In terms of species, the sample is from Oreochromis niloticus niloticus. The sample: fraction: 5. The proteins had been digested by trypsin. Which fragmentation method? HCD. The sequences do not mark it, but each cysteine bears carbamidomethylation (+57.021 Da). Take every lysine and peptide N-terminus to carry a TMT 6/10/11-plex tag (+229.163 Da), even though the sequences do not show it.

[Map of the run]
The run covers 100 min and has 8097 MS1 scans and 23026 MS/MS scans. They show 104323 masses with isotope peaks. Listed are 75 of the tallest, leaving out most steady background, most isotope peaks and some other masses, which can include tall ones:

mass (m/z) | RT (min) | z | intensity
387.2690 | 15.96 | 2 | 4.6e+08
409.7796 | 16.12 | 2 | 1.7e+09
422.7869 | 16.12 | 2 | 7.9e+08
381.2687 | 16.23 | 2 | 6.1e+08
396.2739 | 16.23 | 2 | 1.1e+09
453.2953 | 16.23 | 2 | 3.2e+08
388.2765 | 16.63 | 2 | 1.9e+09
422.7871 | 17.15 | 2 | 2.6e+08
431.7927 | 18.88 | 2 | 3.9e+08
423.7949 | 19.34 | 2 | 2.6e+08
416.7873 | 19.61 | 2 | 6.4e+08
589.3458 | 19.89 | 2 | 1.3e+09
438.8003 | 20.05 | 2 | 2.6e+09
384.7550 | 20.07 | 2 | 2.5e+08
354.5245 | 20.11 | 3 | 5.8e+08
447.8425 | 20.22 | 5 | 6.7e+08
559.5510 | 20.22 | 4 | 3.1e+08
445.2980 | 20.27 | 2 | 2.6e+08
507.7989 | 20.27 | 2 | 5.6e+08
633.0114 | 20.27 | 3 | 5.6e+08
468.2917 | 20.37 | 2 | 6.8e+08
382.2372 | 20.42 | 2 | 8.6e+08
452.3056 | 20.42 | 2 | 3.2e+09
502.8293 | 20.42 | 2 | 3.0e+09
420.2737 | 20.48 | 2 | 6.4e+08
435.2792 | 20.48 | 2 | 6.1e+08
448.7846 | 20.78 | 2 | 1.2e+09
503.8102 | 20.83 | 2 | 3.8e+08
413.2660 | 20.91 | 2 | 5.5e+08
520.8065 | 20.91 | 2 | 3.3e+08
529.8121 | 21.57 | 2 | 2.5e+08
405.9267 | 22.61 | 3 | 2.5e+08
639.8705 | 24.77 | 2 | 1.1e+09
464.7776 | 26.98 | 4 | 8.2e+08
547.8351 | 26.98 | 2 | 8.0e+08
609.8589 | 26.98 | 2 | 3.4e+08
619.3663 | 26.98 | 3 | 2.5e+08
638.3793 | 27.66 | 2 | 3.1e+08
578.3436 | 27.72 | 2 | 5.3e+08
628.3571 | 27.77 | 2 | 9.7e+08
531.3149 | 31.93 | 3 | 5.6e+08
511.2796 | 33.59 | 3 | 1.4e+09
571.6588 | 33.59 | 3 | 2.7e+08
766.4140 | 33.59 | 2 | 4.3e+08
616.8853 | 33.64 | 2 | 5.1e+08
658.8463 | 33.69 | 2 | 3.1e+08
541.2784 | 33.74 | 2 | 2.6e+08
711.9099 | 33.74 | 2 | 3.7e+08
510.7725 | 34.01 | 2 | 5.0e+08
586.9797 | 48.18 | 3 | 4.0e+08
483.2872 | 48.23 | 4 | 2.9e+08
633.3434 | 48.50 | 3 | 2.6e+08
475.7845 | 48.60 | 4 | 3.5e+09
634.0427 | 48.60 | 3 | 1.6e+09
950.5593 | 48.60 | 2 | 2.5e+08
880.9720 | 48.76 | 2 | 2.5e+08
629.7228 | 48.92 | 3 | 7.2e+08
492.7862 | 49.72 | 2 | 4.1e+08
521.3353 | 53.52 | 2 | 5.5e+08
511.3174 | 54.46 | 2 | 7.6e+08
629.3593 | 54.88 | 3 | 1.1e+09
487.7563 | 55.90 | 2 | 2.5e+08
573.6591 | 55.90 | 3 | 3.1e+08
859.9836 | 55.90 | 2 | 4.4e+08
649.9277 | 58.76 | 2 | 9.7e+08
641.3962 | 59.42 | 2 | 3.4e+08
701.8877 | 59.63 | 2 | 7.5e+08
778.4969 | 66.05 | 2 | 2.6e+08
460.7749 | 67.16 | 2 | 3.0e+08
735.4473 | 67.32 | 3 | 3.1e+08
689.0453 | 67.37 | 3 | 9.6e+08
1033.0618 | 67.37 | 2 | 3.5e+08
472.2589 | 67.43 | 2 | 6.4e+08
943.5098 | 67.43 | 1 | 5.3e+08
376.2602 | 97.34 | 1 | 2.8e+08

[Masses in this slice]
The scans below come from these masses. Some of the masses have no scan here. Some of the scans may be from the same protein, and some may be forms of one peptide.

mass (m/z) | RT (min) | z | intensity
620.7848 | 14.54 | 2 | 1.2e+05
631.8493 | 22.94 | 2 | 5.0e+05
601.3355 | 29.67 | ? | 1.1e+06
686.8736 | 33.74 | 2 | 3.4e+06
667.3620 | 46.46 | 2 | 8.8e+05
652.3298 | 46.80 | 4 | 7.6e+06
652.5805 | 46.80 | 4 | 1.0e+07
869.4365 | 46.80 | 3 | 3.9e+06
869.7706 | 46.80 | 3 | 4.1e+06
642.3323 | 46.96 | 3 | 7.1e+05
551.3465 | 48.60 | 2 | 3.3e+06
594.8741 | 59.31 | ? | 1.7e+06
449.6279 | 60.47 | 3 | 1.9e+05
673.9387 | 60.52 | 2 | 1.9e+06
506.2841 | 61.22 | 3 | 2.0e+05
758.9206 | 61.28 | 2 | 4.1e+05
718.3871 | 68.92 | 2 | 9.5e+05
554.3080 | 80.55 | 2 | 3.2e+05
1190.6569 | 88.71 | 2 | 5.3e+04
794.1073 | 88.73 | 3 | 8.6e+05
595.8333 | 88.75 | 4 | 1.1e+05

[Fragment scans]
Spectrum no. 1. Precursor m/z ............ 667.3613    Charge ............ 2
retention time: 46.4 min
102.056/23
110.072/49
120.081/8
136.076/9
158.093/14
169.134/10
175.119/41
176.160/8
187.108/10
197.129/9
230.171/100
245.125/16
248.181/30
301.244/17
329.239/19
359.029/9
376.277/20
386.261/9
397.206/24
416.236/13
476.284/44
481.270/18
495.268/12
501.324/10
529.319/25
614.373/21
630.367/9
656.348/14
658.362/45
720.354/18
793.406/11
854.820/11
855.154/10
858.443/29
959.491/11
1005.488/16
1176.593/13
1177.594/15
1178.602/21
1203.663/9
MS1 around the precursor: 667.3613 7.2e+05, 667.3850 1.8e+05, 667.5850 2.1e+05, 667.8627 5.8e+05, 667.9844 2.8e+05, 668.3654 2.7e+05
Possible identities:
1) VGLDEDTLSR - 99%
Ions assigned:
102.056/23 (immonium E)
110.072/49 (n/a)
120.081/8 (n/a)
136.076/9 (n/a)
158.093/14 (y1-NH3)
169.134/10 (n/a)
175.119/41 (y1)
176.160/8 (n/a)
187.108/10 (n/a)
197.129/9 (n/a)
230.171/100 (whole tag)
245.125/16 (y2-NH3)
248.181/30 (n/a)
301.244/17 (a1)
329.239/19 (b1)
359.029/9 (n/a)
376.277/20 (n/a)
386.261/9 (b2)
397.206/24 (n/a)
416.236/13 (n/a)
476.284/44 (y4)
481.270/18 (n/a)
495.268/12 (n/a)
501.324/10 (n/a)
529.319/25 (n/a)
614.373/21 (b4)
630.367/9 (n/a)
656.348/14 (n/a)
658.362/45 (p-H2O^2+)
720.354/18 (y6)
793.406/11 (n/a)
854.820/11 (n/a)
855.154/10 (n/a)
858.443/29 (b6)
959.491/11 (b7)
1005.488/16 (y9)
1176.593/13 (n/a)
1177.594/15 (n/a)
1178.602/21 (n/a)
1203.663/9 (n/a)

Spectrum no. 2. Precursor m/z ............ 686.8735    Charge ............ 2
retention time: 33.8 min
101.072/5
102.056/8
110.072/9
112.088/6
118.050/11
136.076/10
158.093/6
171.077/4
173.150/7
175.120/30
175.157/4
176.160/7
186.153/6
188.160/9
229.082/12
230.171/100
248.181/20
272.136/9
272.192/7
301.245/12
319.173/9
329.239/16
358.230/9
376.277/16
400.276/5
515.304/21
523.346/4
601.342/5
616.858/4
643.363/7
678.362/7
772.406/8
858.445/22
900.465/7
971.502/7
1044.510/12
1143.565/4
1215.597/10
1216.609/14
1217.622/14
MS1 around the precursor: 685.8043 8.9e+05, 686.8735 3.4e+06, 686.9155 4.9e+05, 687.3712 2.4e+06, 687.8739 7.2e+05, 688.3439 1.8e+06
Possible identities:
1) VADGAEQAINR - 99%
Ions assigned:
101.072/5 (immonium Q)
102.056/8 (immonium E)
110.072/9 (n/a)
112.088/6 (immonium R-NH3)
118.050/11 (n/a)
136.076/10 (n/a)
158.093/6 (y1-NH3)
171.077/4 (n/a)
173.150/7 (n/a)
175.120/30 (y1)
175.157/4 (n/a)
176.160/7 (n/a)
186.153/6 (n/a)
188.160/9 (n/a)
229.082/12 (n/a)
230.171/100 (whole tag)
248.181/20 (n/a)
272.136/9 (y2-NH3)
272.192/7 (n/a)
301.245/12 (a1)
319.173/9 (n/a)
329.239/16 (b1)
358.230/9 (n/a)
376.277/16 (n/a)
400.276/5 (b2)
515.304/21 (b3)
523.346/4 (n/a)
601.342/5 (y5)
616.858/4 (n/a)
643.363/7 (b5)
678.362/7 (p-NH3^2+)
772.406/8 (b6)
858.445/22 (y8)
900.465/7 (b7)
971.502/7 (b8)
1044.510/12 (y10)
1143.565/4 (n/a)
1215.597/10 (n/a)
1216.609/14 (n/a)
1217.622/14 (n/a)

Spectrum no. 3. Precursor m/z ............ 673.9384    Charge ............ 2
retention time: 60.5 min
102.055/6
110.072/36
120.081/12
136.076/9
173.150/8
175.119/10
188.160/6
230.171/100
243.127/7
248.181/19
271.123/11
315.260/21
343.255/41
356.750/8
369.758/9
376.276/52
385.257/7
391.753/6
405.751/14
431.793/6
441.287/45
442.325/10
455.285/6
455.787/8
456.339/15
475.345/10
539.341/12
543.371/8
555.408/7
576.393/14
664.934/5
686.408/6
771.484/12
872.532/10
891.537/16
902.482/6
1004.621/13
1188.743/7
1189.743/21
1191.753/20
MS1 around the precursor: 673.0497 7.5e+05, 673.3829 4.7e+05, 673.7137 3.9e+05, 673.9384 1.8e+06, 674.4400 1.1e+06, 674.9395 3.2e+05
Possible identities:
1) LLSEVTVK - 90%
Ions assigned:
102.055/6 (immonium E)
110.072/36 (n/a)
120.081/12 (n/a)
136.076/9 (n/a)
173.150/8 (n/a)
175.119/10 (n/a)
188.160/6 (n/a)
230.171/100 (whole tag)
243.127/7 (n/a)
248.181/19 (n/a)
271.123/11 (n/a)
315.260/21 (a1)
343.255/41 (b1)
356.750/8 (n/a)
369.758/9 (n/a)
376.276/52 (y1)
385.257/7 (n/a)
391.753/6 (n/a)
405.751/14 (n/a)
431.793/6 (n/a)
441.287/45 (n/a)
442.325/10 (n/a)
455.285/6 (n/a)
455.787/8 (n/a)
456.339/15 (b2)
475.345/10 (y2)
539.341/12 (n/a)
543.371/8 (b3)
555.408/7 (n/a)
576.393/14 (y3)
664.934/5 (p-H2O^2+)
686.408/6 (n/a)
771.484/12 (b5)
872.532/10 (b6)
891.537/16 (y6)
902.482/6 (n/a)
1004.621/13 (y7)
1188.743/7 (n/a)
1189.743/21 (n/a)
1191.753/20 (n/a)

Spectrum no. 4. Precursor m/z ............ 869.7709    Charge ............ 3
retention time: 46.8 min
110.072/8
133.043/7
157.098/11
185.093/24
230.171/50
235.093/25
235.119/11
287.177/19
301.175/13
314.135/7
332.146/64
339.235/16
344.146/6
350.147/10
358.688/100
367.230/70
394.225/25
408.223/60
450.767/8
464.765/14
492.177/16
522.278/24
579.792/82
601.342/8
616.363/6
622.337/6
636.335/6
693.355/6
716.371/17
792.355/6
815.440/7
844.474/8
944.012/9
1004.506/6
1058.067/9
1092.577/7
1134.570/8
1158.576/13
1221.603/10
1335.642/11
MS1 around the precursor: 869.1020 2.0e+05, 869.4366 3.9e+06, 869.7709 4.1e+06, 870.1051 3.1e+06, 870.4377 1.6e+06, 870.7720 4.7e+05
Possible identities:
1) HPHDVIDDINSGKVECPSE via the M+1 peak - 99%
Ions assigned:
110.072/8 (immonium H)
133.043/7 (immonium C(cam))
157.098/11 (int(PS-CO))
185.093/24 (int(PS))
230.171/50 (whole tag)
235.093/25 (y2)
235.119/11 (int(PH))
287.177/19 (n/a)
301.175/13 (b3^2+)
314.135/7 (y3-H2O)
332.146/64 (y3)
339.235/16 (a1)
344.146/6 (int(IDD))
350.147/10 (int(PHD))
358.688/100 (b4^2+)
367.230/70 (b1)
394.225/25 (n/a)
408.223/60 (b5^2+)
450.767/8 (n/a)
464.765/14 (b6^2+)
492.177/16 (y4)
522.278/24 (b7^2+)
579.792/82 (b8^2+)
601.342/8 (b3)
616.363/6 (int(NSGK))
622.337/6 (n/a)
636.335/6 (b9^2+)
693.355/6 (b10^2+)
716.371/17 (b4)
792.355/6 (n/a)
815.440/7 (b5)
844.474/8 (n/a)
944.012/9 (b13^2+)
1004.506/6 (n/a)
1058.067/9 (b15^2+)
1092.577/7 (n/a)
1134.570/8 (y8)
1158.576/13 (b8)
1221.603/10 (y9)
1335.642/11 (y10)

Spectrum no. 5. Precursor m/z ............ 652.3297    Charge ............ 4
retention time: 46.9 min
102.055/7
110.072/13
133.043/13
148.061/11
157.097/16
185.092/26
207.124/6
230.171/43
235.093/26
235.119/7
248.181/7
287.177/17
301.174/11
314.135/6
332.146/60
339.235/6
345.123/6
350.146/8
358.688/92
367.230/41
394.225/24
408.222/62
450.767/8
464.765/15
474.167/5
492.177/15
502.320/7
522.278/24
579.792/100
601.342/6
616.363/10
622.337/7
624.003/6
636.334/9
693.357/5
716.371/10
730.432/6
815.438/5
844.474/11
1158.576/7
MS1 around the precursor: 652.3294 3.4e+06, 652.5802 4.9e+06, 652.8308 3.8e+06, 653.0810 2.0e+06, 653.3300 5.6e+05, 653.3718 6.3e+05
Possible identities:
1) HPHDVIDDINSGKVECPSE - 99%
Ions assigned:
102.055/7 (immonium E)
110.072/13 (immonium H)
133.043/13 (immonium C(cam))
148.061/11 (y1)
157.097/16 (int(PS-CO))
185.092/26 (int(PS))
207.124/6 (int(PH-CO))
230.171/43 (whole tag)
235.093/26 (y2)
235.119/7 (int(PH))
248.181/7 (n/a)
287.177/17 (n/a)
301.174/11 (b3^2+)
314.135/6 (y3-H2O)
332.146/60 (y3)
339.235/6 (a1)
345.123/6 (int(CPS))
350.146/8 (int(PHD))
358.688/92 (b4^2+)
367.230/41 (b1)
394.225/24 (n/a)
408.222/62 (b5^2+)
450.767/8 (n/a)
464.765/15 (b6^2+)
474.167/5 (y4-H2O)
492.177/15 (y4)
502.320/7 (int(SGK))
522.278/24 (b7^2+)
579.792/100 (b8^2+)
601.342/6 (b3)
616.363/10 (int(NSGK))
622.337/7 (n/a)
624.003/6 (n/a)
636.334/9 (b9^2+)
693.357/5 (b10^2+)
716.371/10 (b4)
730.432/6 (n/a)
815.438/5 (b5)
844.474/11 (n/a)
1158.576/7 (b8)

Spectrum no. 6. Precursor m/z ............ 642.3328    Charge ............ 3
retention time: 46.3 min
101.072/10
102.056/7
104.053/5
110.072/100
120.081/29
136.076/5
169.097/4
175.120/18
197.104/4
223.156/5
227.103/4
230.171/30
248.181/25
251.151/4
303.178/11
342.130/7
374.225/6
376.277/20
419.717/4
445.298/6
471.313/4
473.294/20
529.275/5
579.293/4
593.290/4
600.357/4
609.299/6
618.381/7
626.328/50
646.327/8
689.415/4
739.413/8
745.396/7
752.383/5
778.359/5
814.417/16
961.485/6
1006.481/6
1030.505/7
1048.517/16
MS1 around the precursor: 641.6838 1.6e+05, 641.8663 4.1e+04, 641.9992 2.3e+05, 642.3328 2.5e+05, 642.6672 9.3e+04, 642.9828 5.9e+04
Possible identities: unknown

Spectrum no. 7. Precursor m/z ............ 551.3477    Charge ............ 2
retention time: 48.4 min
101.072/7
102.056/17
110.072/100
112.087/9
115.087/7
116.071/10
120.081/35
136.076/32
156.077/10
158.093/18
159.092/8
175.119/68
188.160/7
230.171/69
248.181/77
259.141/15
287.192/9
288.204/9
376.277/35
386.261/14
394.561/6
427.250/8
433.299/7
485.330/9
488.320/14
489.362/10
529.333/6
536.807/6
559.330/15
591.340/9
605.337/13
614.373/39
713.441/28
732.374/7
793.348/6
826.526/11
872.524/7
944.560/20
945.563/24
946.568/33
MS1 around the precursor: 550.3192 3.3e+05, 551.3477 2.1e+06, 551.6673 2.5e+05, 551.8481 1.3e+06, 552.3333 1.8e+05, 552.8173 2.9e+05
Possible identities:
1) GVVEVLTR - 95%
Ions assigned:
101.072/7 (n/a)
102.056/17 (immonium E)
110.072/100 (n/a)
112.087/9 (immonium R-NH3)
115.087/7 (n/a)
116.071/10 (n/a)
120.081/35 (n/a)
136.076/32 (n/a)
156.077/10 (n/a)
158.093/18 (y1-NH3)
159.092/8 (n/a)
175.119/68 (y1)
188.160/7 (n/a)
230.171/69 (whole tag)
248.181/77 (n/a)
259.141/15 (y2-NH3)
287.192/9 (b1)
288.204/9 (n/a)
376.277/35 (n/a)
386.261/14 (b2)
394.561/6 (n/a)
427.250/8 (n/a)
433.299/7 (n/a)
485.330/9 (b3)
488.320/14 (y4)
489.362/10 (n/a)
529.333/6 (n/a)
536.807/6 (n/a)
559.330/15 (n/a)
591.340/9 (n/a)
605.337/13 (n/a)
614.373/39 (b4)
713.441/28 (b5)
732.374/7 (n/a)
793.348/6 (n/a)
826.526/11 (b6)
872.524/7 (n/a)
944.560/20 (n/a)
945.563/24 (n/a)
946.568/33 (n/a)

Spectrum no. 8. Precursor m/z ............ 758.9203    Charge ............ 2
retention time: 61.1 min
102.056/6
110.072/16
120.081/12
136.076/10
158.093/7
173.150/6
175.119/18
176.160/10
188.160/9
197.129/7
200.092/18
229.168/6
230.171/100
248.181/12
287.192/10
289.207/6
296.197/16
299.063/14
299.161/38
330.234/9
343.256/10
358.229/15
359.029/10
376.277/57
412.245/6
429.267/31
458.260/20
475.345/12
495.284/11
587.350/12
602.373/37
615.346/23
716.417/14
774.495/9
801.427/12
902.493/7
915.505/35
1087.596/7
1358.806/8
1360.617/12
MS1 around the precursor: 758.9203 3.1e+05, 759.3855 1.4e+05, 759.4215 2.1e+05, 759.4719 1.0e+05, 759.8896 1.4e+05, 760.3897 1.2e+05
Possible identities:
1) GAAWWNPEK - 99%
Ions assigned:
102.056/6 (immonium E)
110.072/16 (n/a)
120.081/12 (n/a)
136.076/10 (n/a)
158.093/7 (n/a)
173.150/6 (n/a)
175.119/18 (n/a)
176.160/10 (n/a)
188.160/9 (n/a)
197.129/7 (n/a)
200.092/18 (n/a)
229.168/6 (n/a)
230.171/100 (whole tag)
248.181/12 (n/a)
287.192/10 (b1)
289.207/6 (n/a)
296.197/16 (n/a)
299.063/14 (n/a)
299.161/38 (n/a)
330.234/9 (a2)
343.256/10 (n/a)
358.229/15 (b2)
359.029/10 (n/a)
376.277/57 (y1)
412.245/6 (n/a)
429.267/31 (b3)
458.260/20 (n/a)
475.345/12 (n/a)
495.284/11 (n/a)
587.350/12 (a4)
602.373/37 (y3)
615.346/23 (b4)
716.417/14 (y4)
774.495/9 (n/a)
801.427/12 (b5)
902.493/7 (y5)
915.505/35 (n/a)
1087.596/7 (n/a)
1358.806/8 (n/a)
1360.617/12 (n/a)

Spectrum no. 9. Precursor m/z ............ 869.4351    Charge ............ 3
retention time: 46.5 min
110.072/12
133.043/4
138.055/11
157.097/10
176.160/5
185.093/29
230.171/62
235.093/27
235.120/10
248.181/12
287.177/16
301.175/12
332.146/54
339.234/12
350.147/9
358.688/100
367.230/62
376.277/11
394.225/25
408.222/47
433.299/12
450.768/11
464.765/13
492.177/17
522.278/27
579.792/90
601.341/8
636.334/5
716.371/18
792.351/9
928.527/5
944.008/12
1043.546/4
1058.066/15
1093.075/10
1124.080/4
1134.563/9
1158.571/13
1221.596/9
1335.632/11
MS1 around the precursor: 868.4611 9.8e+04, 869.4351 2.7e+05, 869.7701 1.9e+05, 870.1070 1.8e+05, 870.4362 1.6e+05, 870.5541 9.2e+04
The same neutral mass as scan 5, at another charge and at about the same time. Shared peaks include scan 5's b6^2+, b7^2+, b8, b8^2+, b9^2+, y2, y3 and y4.
Possible identities:
1) HPHDVIDDINSGKVECPSE - 99%
Ions assigned:
110.072/12 (immonium H)
133.043/4 (immonium C(cam))
138.055/11 (n/a)
157.097/10 (int(PS-CO))
176.160/5 (n/a)
185.093/29 (int(PS))
230.171/62 (whole tag)
235.093/27 (y2)
235.120/10 (int(PH))
248.181/12 (n/a)
287.177/16 (n/a)
301.175/12 (b3^2+)
332.146/54 (y3)
339.234/12 (a1)
350.147/9 (int(PHD))
358.688/100 (b4^2+)
367.230/62 (b1)
376.277/11 (n/a)
394.225/25 (n/a)
408.222/47 (b5^2+)
433.299/12 (n/a)
450.768/11 (n/a)
464.765/13 (b6^2+)
492.177/17 (y4)
522.278/27 (b7^2+)
579.792/90 (b8^2+)
601.341/8 (b3)
636.334/5 (b9^2+)
716.371/18 (b4)
792.351/9 (n/a)
928.527/5 (b6)
944.008/12 (b13^2+)
1043.546/4 (b7)
1058.066/15 (b15^2+)
1093.075/10 (n/a)
1124.080/4 (n/a)
1134.563/9 (y8)
1158.571/13 (b8)
1221.596/9 (y9)
1335.632/11 (y10)

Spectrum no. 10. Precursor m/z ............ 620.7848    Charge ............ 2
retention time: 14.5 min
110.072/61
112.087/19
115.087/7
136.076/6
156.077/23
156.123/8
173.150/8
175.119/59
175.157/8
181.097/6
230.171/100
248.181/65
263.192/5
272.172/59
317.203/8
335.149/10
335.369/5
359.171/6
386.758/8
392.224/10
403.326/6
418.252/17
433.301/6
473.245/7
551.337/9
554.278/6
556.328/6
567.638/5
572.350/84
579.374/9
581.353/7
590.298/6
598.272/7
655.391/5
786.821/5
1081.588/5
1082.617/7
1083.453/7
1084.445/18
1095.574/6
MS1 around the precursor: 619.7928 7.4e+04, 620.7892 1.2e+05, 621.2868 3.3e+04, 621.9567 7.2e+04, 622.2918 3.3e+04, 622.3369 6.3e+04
Possible identities: unknown

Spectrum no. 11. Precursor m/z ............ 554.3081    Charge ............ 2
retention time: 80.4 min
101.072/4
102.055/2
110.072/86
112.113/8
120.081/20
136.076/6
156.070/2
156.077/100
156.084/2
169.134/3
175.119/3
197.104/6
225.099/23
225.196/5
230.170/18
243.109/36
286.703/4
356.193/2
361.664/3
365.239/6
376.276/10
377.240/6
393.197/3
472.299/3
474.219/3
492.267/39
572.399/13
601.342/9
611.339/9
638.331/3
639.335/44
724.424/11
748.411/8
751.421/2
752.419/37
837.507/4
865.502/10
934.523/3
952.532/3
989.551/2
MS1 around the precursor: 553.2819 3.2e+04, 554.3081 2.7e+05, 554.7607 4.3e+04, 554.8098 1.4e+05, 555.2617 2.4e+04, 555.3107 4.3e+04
Possible identities:
1) FDFLLSH - 99%
Ions assigned:
101.072/4 (n/a)
102.055/2 (n/a)
110.072/86 (immonium H)
112.113/8 (n/a)
120.081/20 (immonium F)
136.076/6 (n/a)
156.070/2 (n/a)
156.077/100 (y1)
156.084/2 (n/a)
169.134/3 (n/a)
175.119/3 (n/a)
197.104/6 (n/a)
225.099/23 (y2-H2O)
225.196/5 (n/a)
230.170/18 (whole tag)
243.109/36 (y2)
286.703/4 (n/a)
356.193/2 (y3)
361.664/3 (n/a)
365.239/6 (n/a)
376.276/10 (n/a)
377.240/6 (b1)
393.197/3 (n/a)
472.299/3 (n/a)
474.219/3 (n/a)
492.267/39 (b2)
572.399/13 (n/a)
601.342/9 (n/a)
611.339/9 (a3)
638.331/3 (n/a)
639.335/44 (b3)
724.424/11 (a4)
748.411/8 (n/a)
751.421/2 (n/a)
752.419/37 (b4)
837.507/4 (a5)
865.502/10 (b5)
934.523/3 (b6-H2O)
952.532/3 (b6)
989.551/2 (n/a)

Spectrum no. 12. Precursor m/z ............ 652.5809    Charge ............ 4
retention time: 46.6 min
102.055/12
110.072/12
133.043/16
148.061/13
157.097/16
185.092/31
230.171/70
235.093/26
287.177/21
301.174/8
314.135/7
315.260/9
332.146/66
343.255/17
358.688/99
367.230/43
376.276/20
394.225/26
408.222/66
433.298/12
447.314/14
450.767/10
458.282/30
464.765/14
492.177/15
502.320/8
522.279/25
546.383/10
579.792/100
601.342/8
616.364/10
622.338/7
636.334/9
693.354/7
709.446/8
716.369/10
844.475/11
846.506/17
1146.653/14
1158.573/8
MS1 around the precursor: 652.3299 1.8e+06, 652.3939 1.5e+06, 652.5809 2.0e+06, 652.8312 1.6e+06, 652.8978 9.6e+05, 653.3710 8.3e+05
Possible identities:
1) HPHDVIDDINSGKVECPSE via the M+1 peak - 99%
Ions assigned:
102.055/12 (immonium E)
110.072/12 (immonium H)
133.043/16 (immonium C(cam))
148.061/13 (y1)
157.097/16 (int(PS-CO))
185.092/31 (int(PS))
230.171/70 (whole tag)
235.093/26 (y2)
287.177/21 (n/a)
301.174/8 (b3^2+)
314.135/7 (y3-H2O)
315.260/9 (n/a)
332.146/66 (y3)
343.255/17 (n/a)
358.688/99 (b4^2+)
367.230/43 (b1)
376.276/20 (n/a)
394.225/26 (n/a)
408.222/66 (b5^2+)
433.298/12 (n/a)
447.314/14 (n/a)
450.767/10 (n/a)
458.282/30 (n/a)
464.765/14 (b6^2+)
492.177/15 (y4)
502.320/8 (int(SGK))
522.279/25 (b7^2+)
546.383/10 (n/a)
579.792/100 (b8^2+)
601.342/8 (b3)
616.364/10 (int(NSGK))
622.338/7 (n/a)
636.334/9 (b9^2+)
693.354/7 (b10^2+)
709.446/8 (n/a)
716.369/10 (b4)
844.475/11 (n/a)
846.506/17 (n/a)
1146.653/14 (n/a)
1158.573/8 (b8)

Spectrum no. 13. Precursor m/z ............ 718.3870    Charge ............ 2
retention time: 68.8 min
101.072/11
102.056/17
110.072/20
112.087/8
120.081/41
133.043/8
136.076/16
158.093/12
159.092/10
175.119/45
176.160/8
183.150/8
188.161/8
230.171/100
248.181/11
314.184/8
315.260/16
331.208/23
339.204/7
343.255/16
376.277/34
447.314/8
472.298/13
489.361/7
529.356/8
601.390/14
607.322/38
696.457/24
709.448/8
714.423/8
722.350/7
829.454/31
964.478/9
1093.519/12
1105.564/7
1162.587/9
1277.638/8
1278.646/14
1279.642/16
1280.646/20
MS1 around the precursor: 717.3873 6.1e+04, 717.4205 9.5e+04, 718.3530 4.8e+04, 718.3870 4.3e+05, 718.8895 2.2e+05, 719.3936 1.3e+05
Possible identities:
1) IELEDFEGVR - 99%
Ions assigned:
101.072/11 (n/a)
102.056/17 (immonium E)
110.072/20 (n/a)
112.087/8 (immonium R-NH3)
120.081/41 (immonium F)
133.043/8 (n/a)
136.076/16 (n/a)
158.093/12 (y1-NH3)
159.092/10 (n/a)
175.119/45 (y1)
176.160/8 (n/a)
183.150/8 (n/a)
188.161/8 (n/a)
230.171/100 (whole tag)
248.181/11 (n/a)
314.184/8 (y3-NH3)
315.260/16 (a1)
331.208/23 (y3)
339.204/7 (n/a)
343.255/16 (b1)
376.277/34 (n/a)
447.314/8 (n/a)
472.298/13 (b2)
489.361/7 (n/a)
529.356/8 (n/a)
601.390/14 (n/a)
607.322/38 (y5)
696.457/24 (n/a)
709.448/8 (n/a)
714.423/8 (b4)
722.350/7 (y6)
829.454/31 (b5)
964.478/9 (y8)
1093.519/12 (y9)
1105.564/7 (b7)
1162.587/9 (b8)
1277.638/8 (n/a)
1278.646/14 (n/a)
1279.642/16 (n/a)
1280.646/20 (n/a)

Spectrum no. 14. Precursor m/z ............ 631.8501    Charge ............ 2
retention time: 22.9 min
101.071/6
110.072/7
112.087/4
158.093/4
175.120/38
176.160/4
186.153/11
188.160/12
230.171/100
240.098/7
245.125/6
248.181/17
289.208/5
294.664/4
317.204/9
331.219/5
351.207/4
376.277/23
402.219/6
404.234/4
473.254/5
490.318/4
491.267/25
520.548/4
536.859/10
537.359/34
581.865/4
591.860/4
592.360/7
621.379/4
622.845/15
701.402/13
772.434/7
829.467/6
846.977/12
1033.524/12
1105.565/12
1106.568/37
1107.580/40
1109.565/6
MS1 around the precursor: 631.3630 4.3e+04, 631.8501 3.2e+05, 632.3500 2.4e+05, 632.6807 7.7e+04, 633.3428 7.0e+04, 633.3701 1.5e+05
Possible identities:
1) SSSPLQATSR - 85%
Ions assigned:
101.071/6 (immonium Q)
110.072/7 (n/a)
112.087/4 (immonium R-NH3)
158.093/4 (y1-NH3)
175.120/38 (y1)
176.160/4 (n/a)
186.153/11 (n/a)
188.160/12 (n/a)
230.171/100 (whole tag)
240.098/7 (n/a)
245.125/6 (y2-NH3)
248.181/17 (n/a)
289.208/5 (a1)
294.664/4 (n/a)
317.204/9 (b1)
331.219/5 (n/a)
351.207/4 (n/a)
376.277/23 (n/a)
402.219/6 (n/a)
404.234/4 (b2)
473.254/5 (b3-H2O)
490.318/4 (n/a)
491.267/25 (b3)
520.548/4 (n/a)
536.859/10 (n/a)
537.359/34 (n/a)
581.865/4 (n/a)
591.860/4 (n/a)
592.360/7 (n/a)
621.379/4 (n/a)
622.845/15 (p-H2O^2+)
701.402/13 (b5)
772.434/7 (y7)
829.467/6 (b6)
846.977/12 (n/a)
1033.524/12 (n/a)
1105.565/12 (n/a)
1106.568/37 (n/a)
1107.580/40 (n/a)
1109.565/6 (n/a)

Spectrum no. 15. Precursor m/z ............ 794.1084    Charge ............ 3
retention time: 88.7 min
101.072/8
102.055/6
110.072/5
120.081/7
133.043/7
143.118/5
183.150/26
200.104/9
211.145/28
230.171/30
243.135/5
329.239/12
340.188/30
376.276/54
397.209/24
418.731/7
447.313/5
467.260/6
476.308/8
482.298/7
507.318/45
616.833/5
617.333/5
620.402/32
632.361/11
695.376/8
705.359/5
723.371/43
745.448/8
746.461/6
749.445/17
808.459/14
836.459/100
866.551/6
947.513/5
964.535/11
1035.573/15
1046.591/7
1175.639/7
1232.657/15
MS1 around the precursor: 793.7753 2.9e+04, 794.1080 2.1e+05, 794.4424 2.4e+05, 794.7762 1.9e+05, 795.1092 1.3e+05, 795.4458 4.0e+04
Possible identities:
1) VFSCIPLEGLAQSELMK - 99%
Ions assigned:
101.072/8 (immonium Q)
102.055/6 (immonium E)
110.072/5 (n/a)
120.081/7 (immonium F)
133.043/7 (immonium C(cam))
143.118/5 (n/a)
183.150/26 (int(IP-CO))
200.104/9 (int(AQ))
211.145/28 (int(IP))
230.171/30 (whole tag)
243.135/5 (int(LE))
329.239/12 (b1)
340.188/30 (int(PLE))
376.276/54 (y1)
397.209/24 (int(PLEG))
418.731/7 (n/a)
447.313/5 (n/a)
467.260/6 (n/a)
476.308/8 (b2)
482.298/7 (n/a)
507.318/45 (y2)
616.833/5 (n/a)
617.333/5 (n/a)
620.402/32 (y3)
632.361/11 (n/a)
695.376/8 (a4)
705.359/5 (b4-H2O)
723.371/43 (b4)
745.448/8 (n/a)
746.461/6 (n/a)
749.445/17 (y4)
808.459/14 (a5)
836.459/100 (b5)
866.551/6 (n/a)
947.513/5 (y6-NH3)
964.535/11 (y6)
1035.573/15 (y7)
1046.591/7 (b7)
1175.639/7 (b8)
1232.657/15 (b9)

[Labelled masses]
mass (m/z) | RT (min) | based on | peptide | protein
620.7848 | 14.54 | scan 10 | unknown | -
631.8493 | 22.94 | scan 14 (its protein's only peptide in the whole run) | SSSPLQATSR | xaf1 (rests on one peptide)
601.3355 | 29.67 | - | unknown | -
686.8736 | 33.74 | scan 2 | VADGAEQAINR | HEATR1
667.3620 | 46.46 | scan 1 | VGLDEDTLSR | nfkb2
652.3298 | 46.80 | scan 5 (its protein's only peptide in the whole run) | HPHDVIDDINSGKVECPSE | RPL12 (rests on one peptide)
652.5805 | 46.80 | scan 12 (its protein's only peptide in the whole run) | HPHDVIDDINSGKVECPSE via the M+1 peak | RPL12 (rests on one peptide)
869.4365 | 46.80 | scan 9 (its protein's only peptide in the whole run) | HPHDVIDDINSGKVECPSE | RPL12 (rests on one peptide)
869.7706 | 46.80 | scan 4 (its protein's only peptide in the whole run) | HPHDVIDDINSGKVECPSE via the M+1 peak | RPL12 (rests on one peptide)
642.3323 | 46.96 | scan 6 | unknown | -
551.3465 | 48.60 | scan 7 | GVVEVLTR | nfkb2
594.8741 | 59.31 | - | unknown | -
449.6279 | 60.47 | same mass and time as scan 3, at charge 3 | LLSEVTVK | FARSA
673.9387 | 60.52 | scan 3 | LLSEVTVK | FARSA
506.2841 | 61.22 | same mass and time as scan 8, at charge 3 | GAAWWNPEK | HEATR1
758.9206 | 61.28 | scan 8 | GAAWWNPEK | HEATR1
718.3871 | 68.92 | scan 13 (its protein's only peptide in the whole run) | IELEDFEGVR | FGL2 (rests on one peptide)
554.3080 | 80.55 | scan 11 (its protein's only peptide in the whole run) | FDFLLSH | UGGT1 (rests on one peptide)
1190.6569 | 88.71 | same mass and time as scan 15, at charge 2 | VFSCIPLEGLAQSELMK | FARSA
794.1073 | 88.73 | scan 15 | VFSCIPLEGLAQSELMK | FARSA
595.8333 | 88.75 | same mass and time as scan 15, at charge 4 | VFSCIPLEGLAQSELMK | FARSA

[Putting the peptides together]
- Scans 1 and 7: 2 peptides of Nuclear factor of kappa light polypeptide gene enhancer in B-cells 2 (p49/p100) (nfkb2, I3JJ18). These scans cover residues 142-149 and 750-759 of its 862 residues.
- Scans 2 and 8: 2 peptides of HEAT repeat-containing protein 1 (HEATR1, I3KSE2). These scans cover residues 614-622 and 1426-1436 of its 1911 residues.
- Scans 3 and 15: 2 peptides of Phenylalanine--tRNA ligase alpha subunit (FARSA, I3JMS7). These scans cover residues 80-96 and 164-171 of its 499 residues.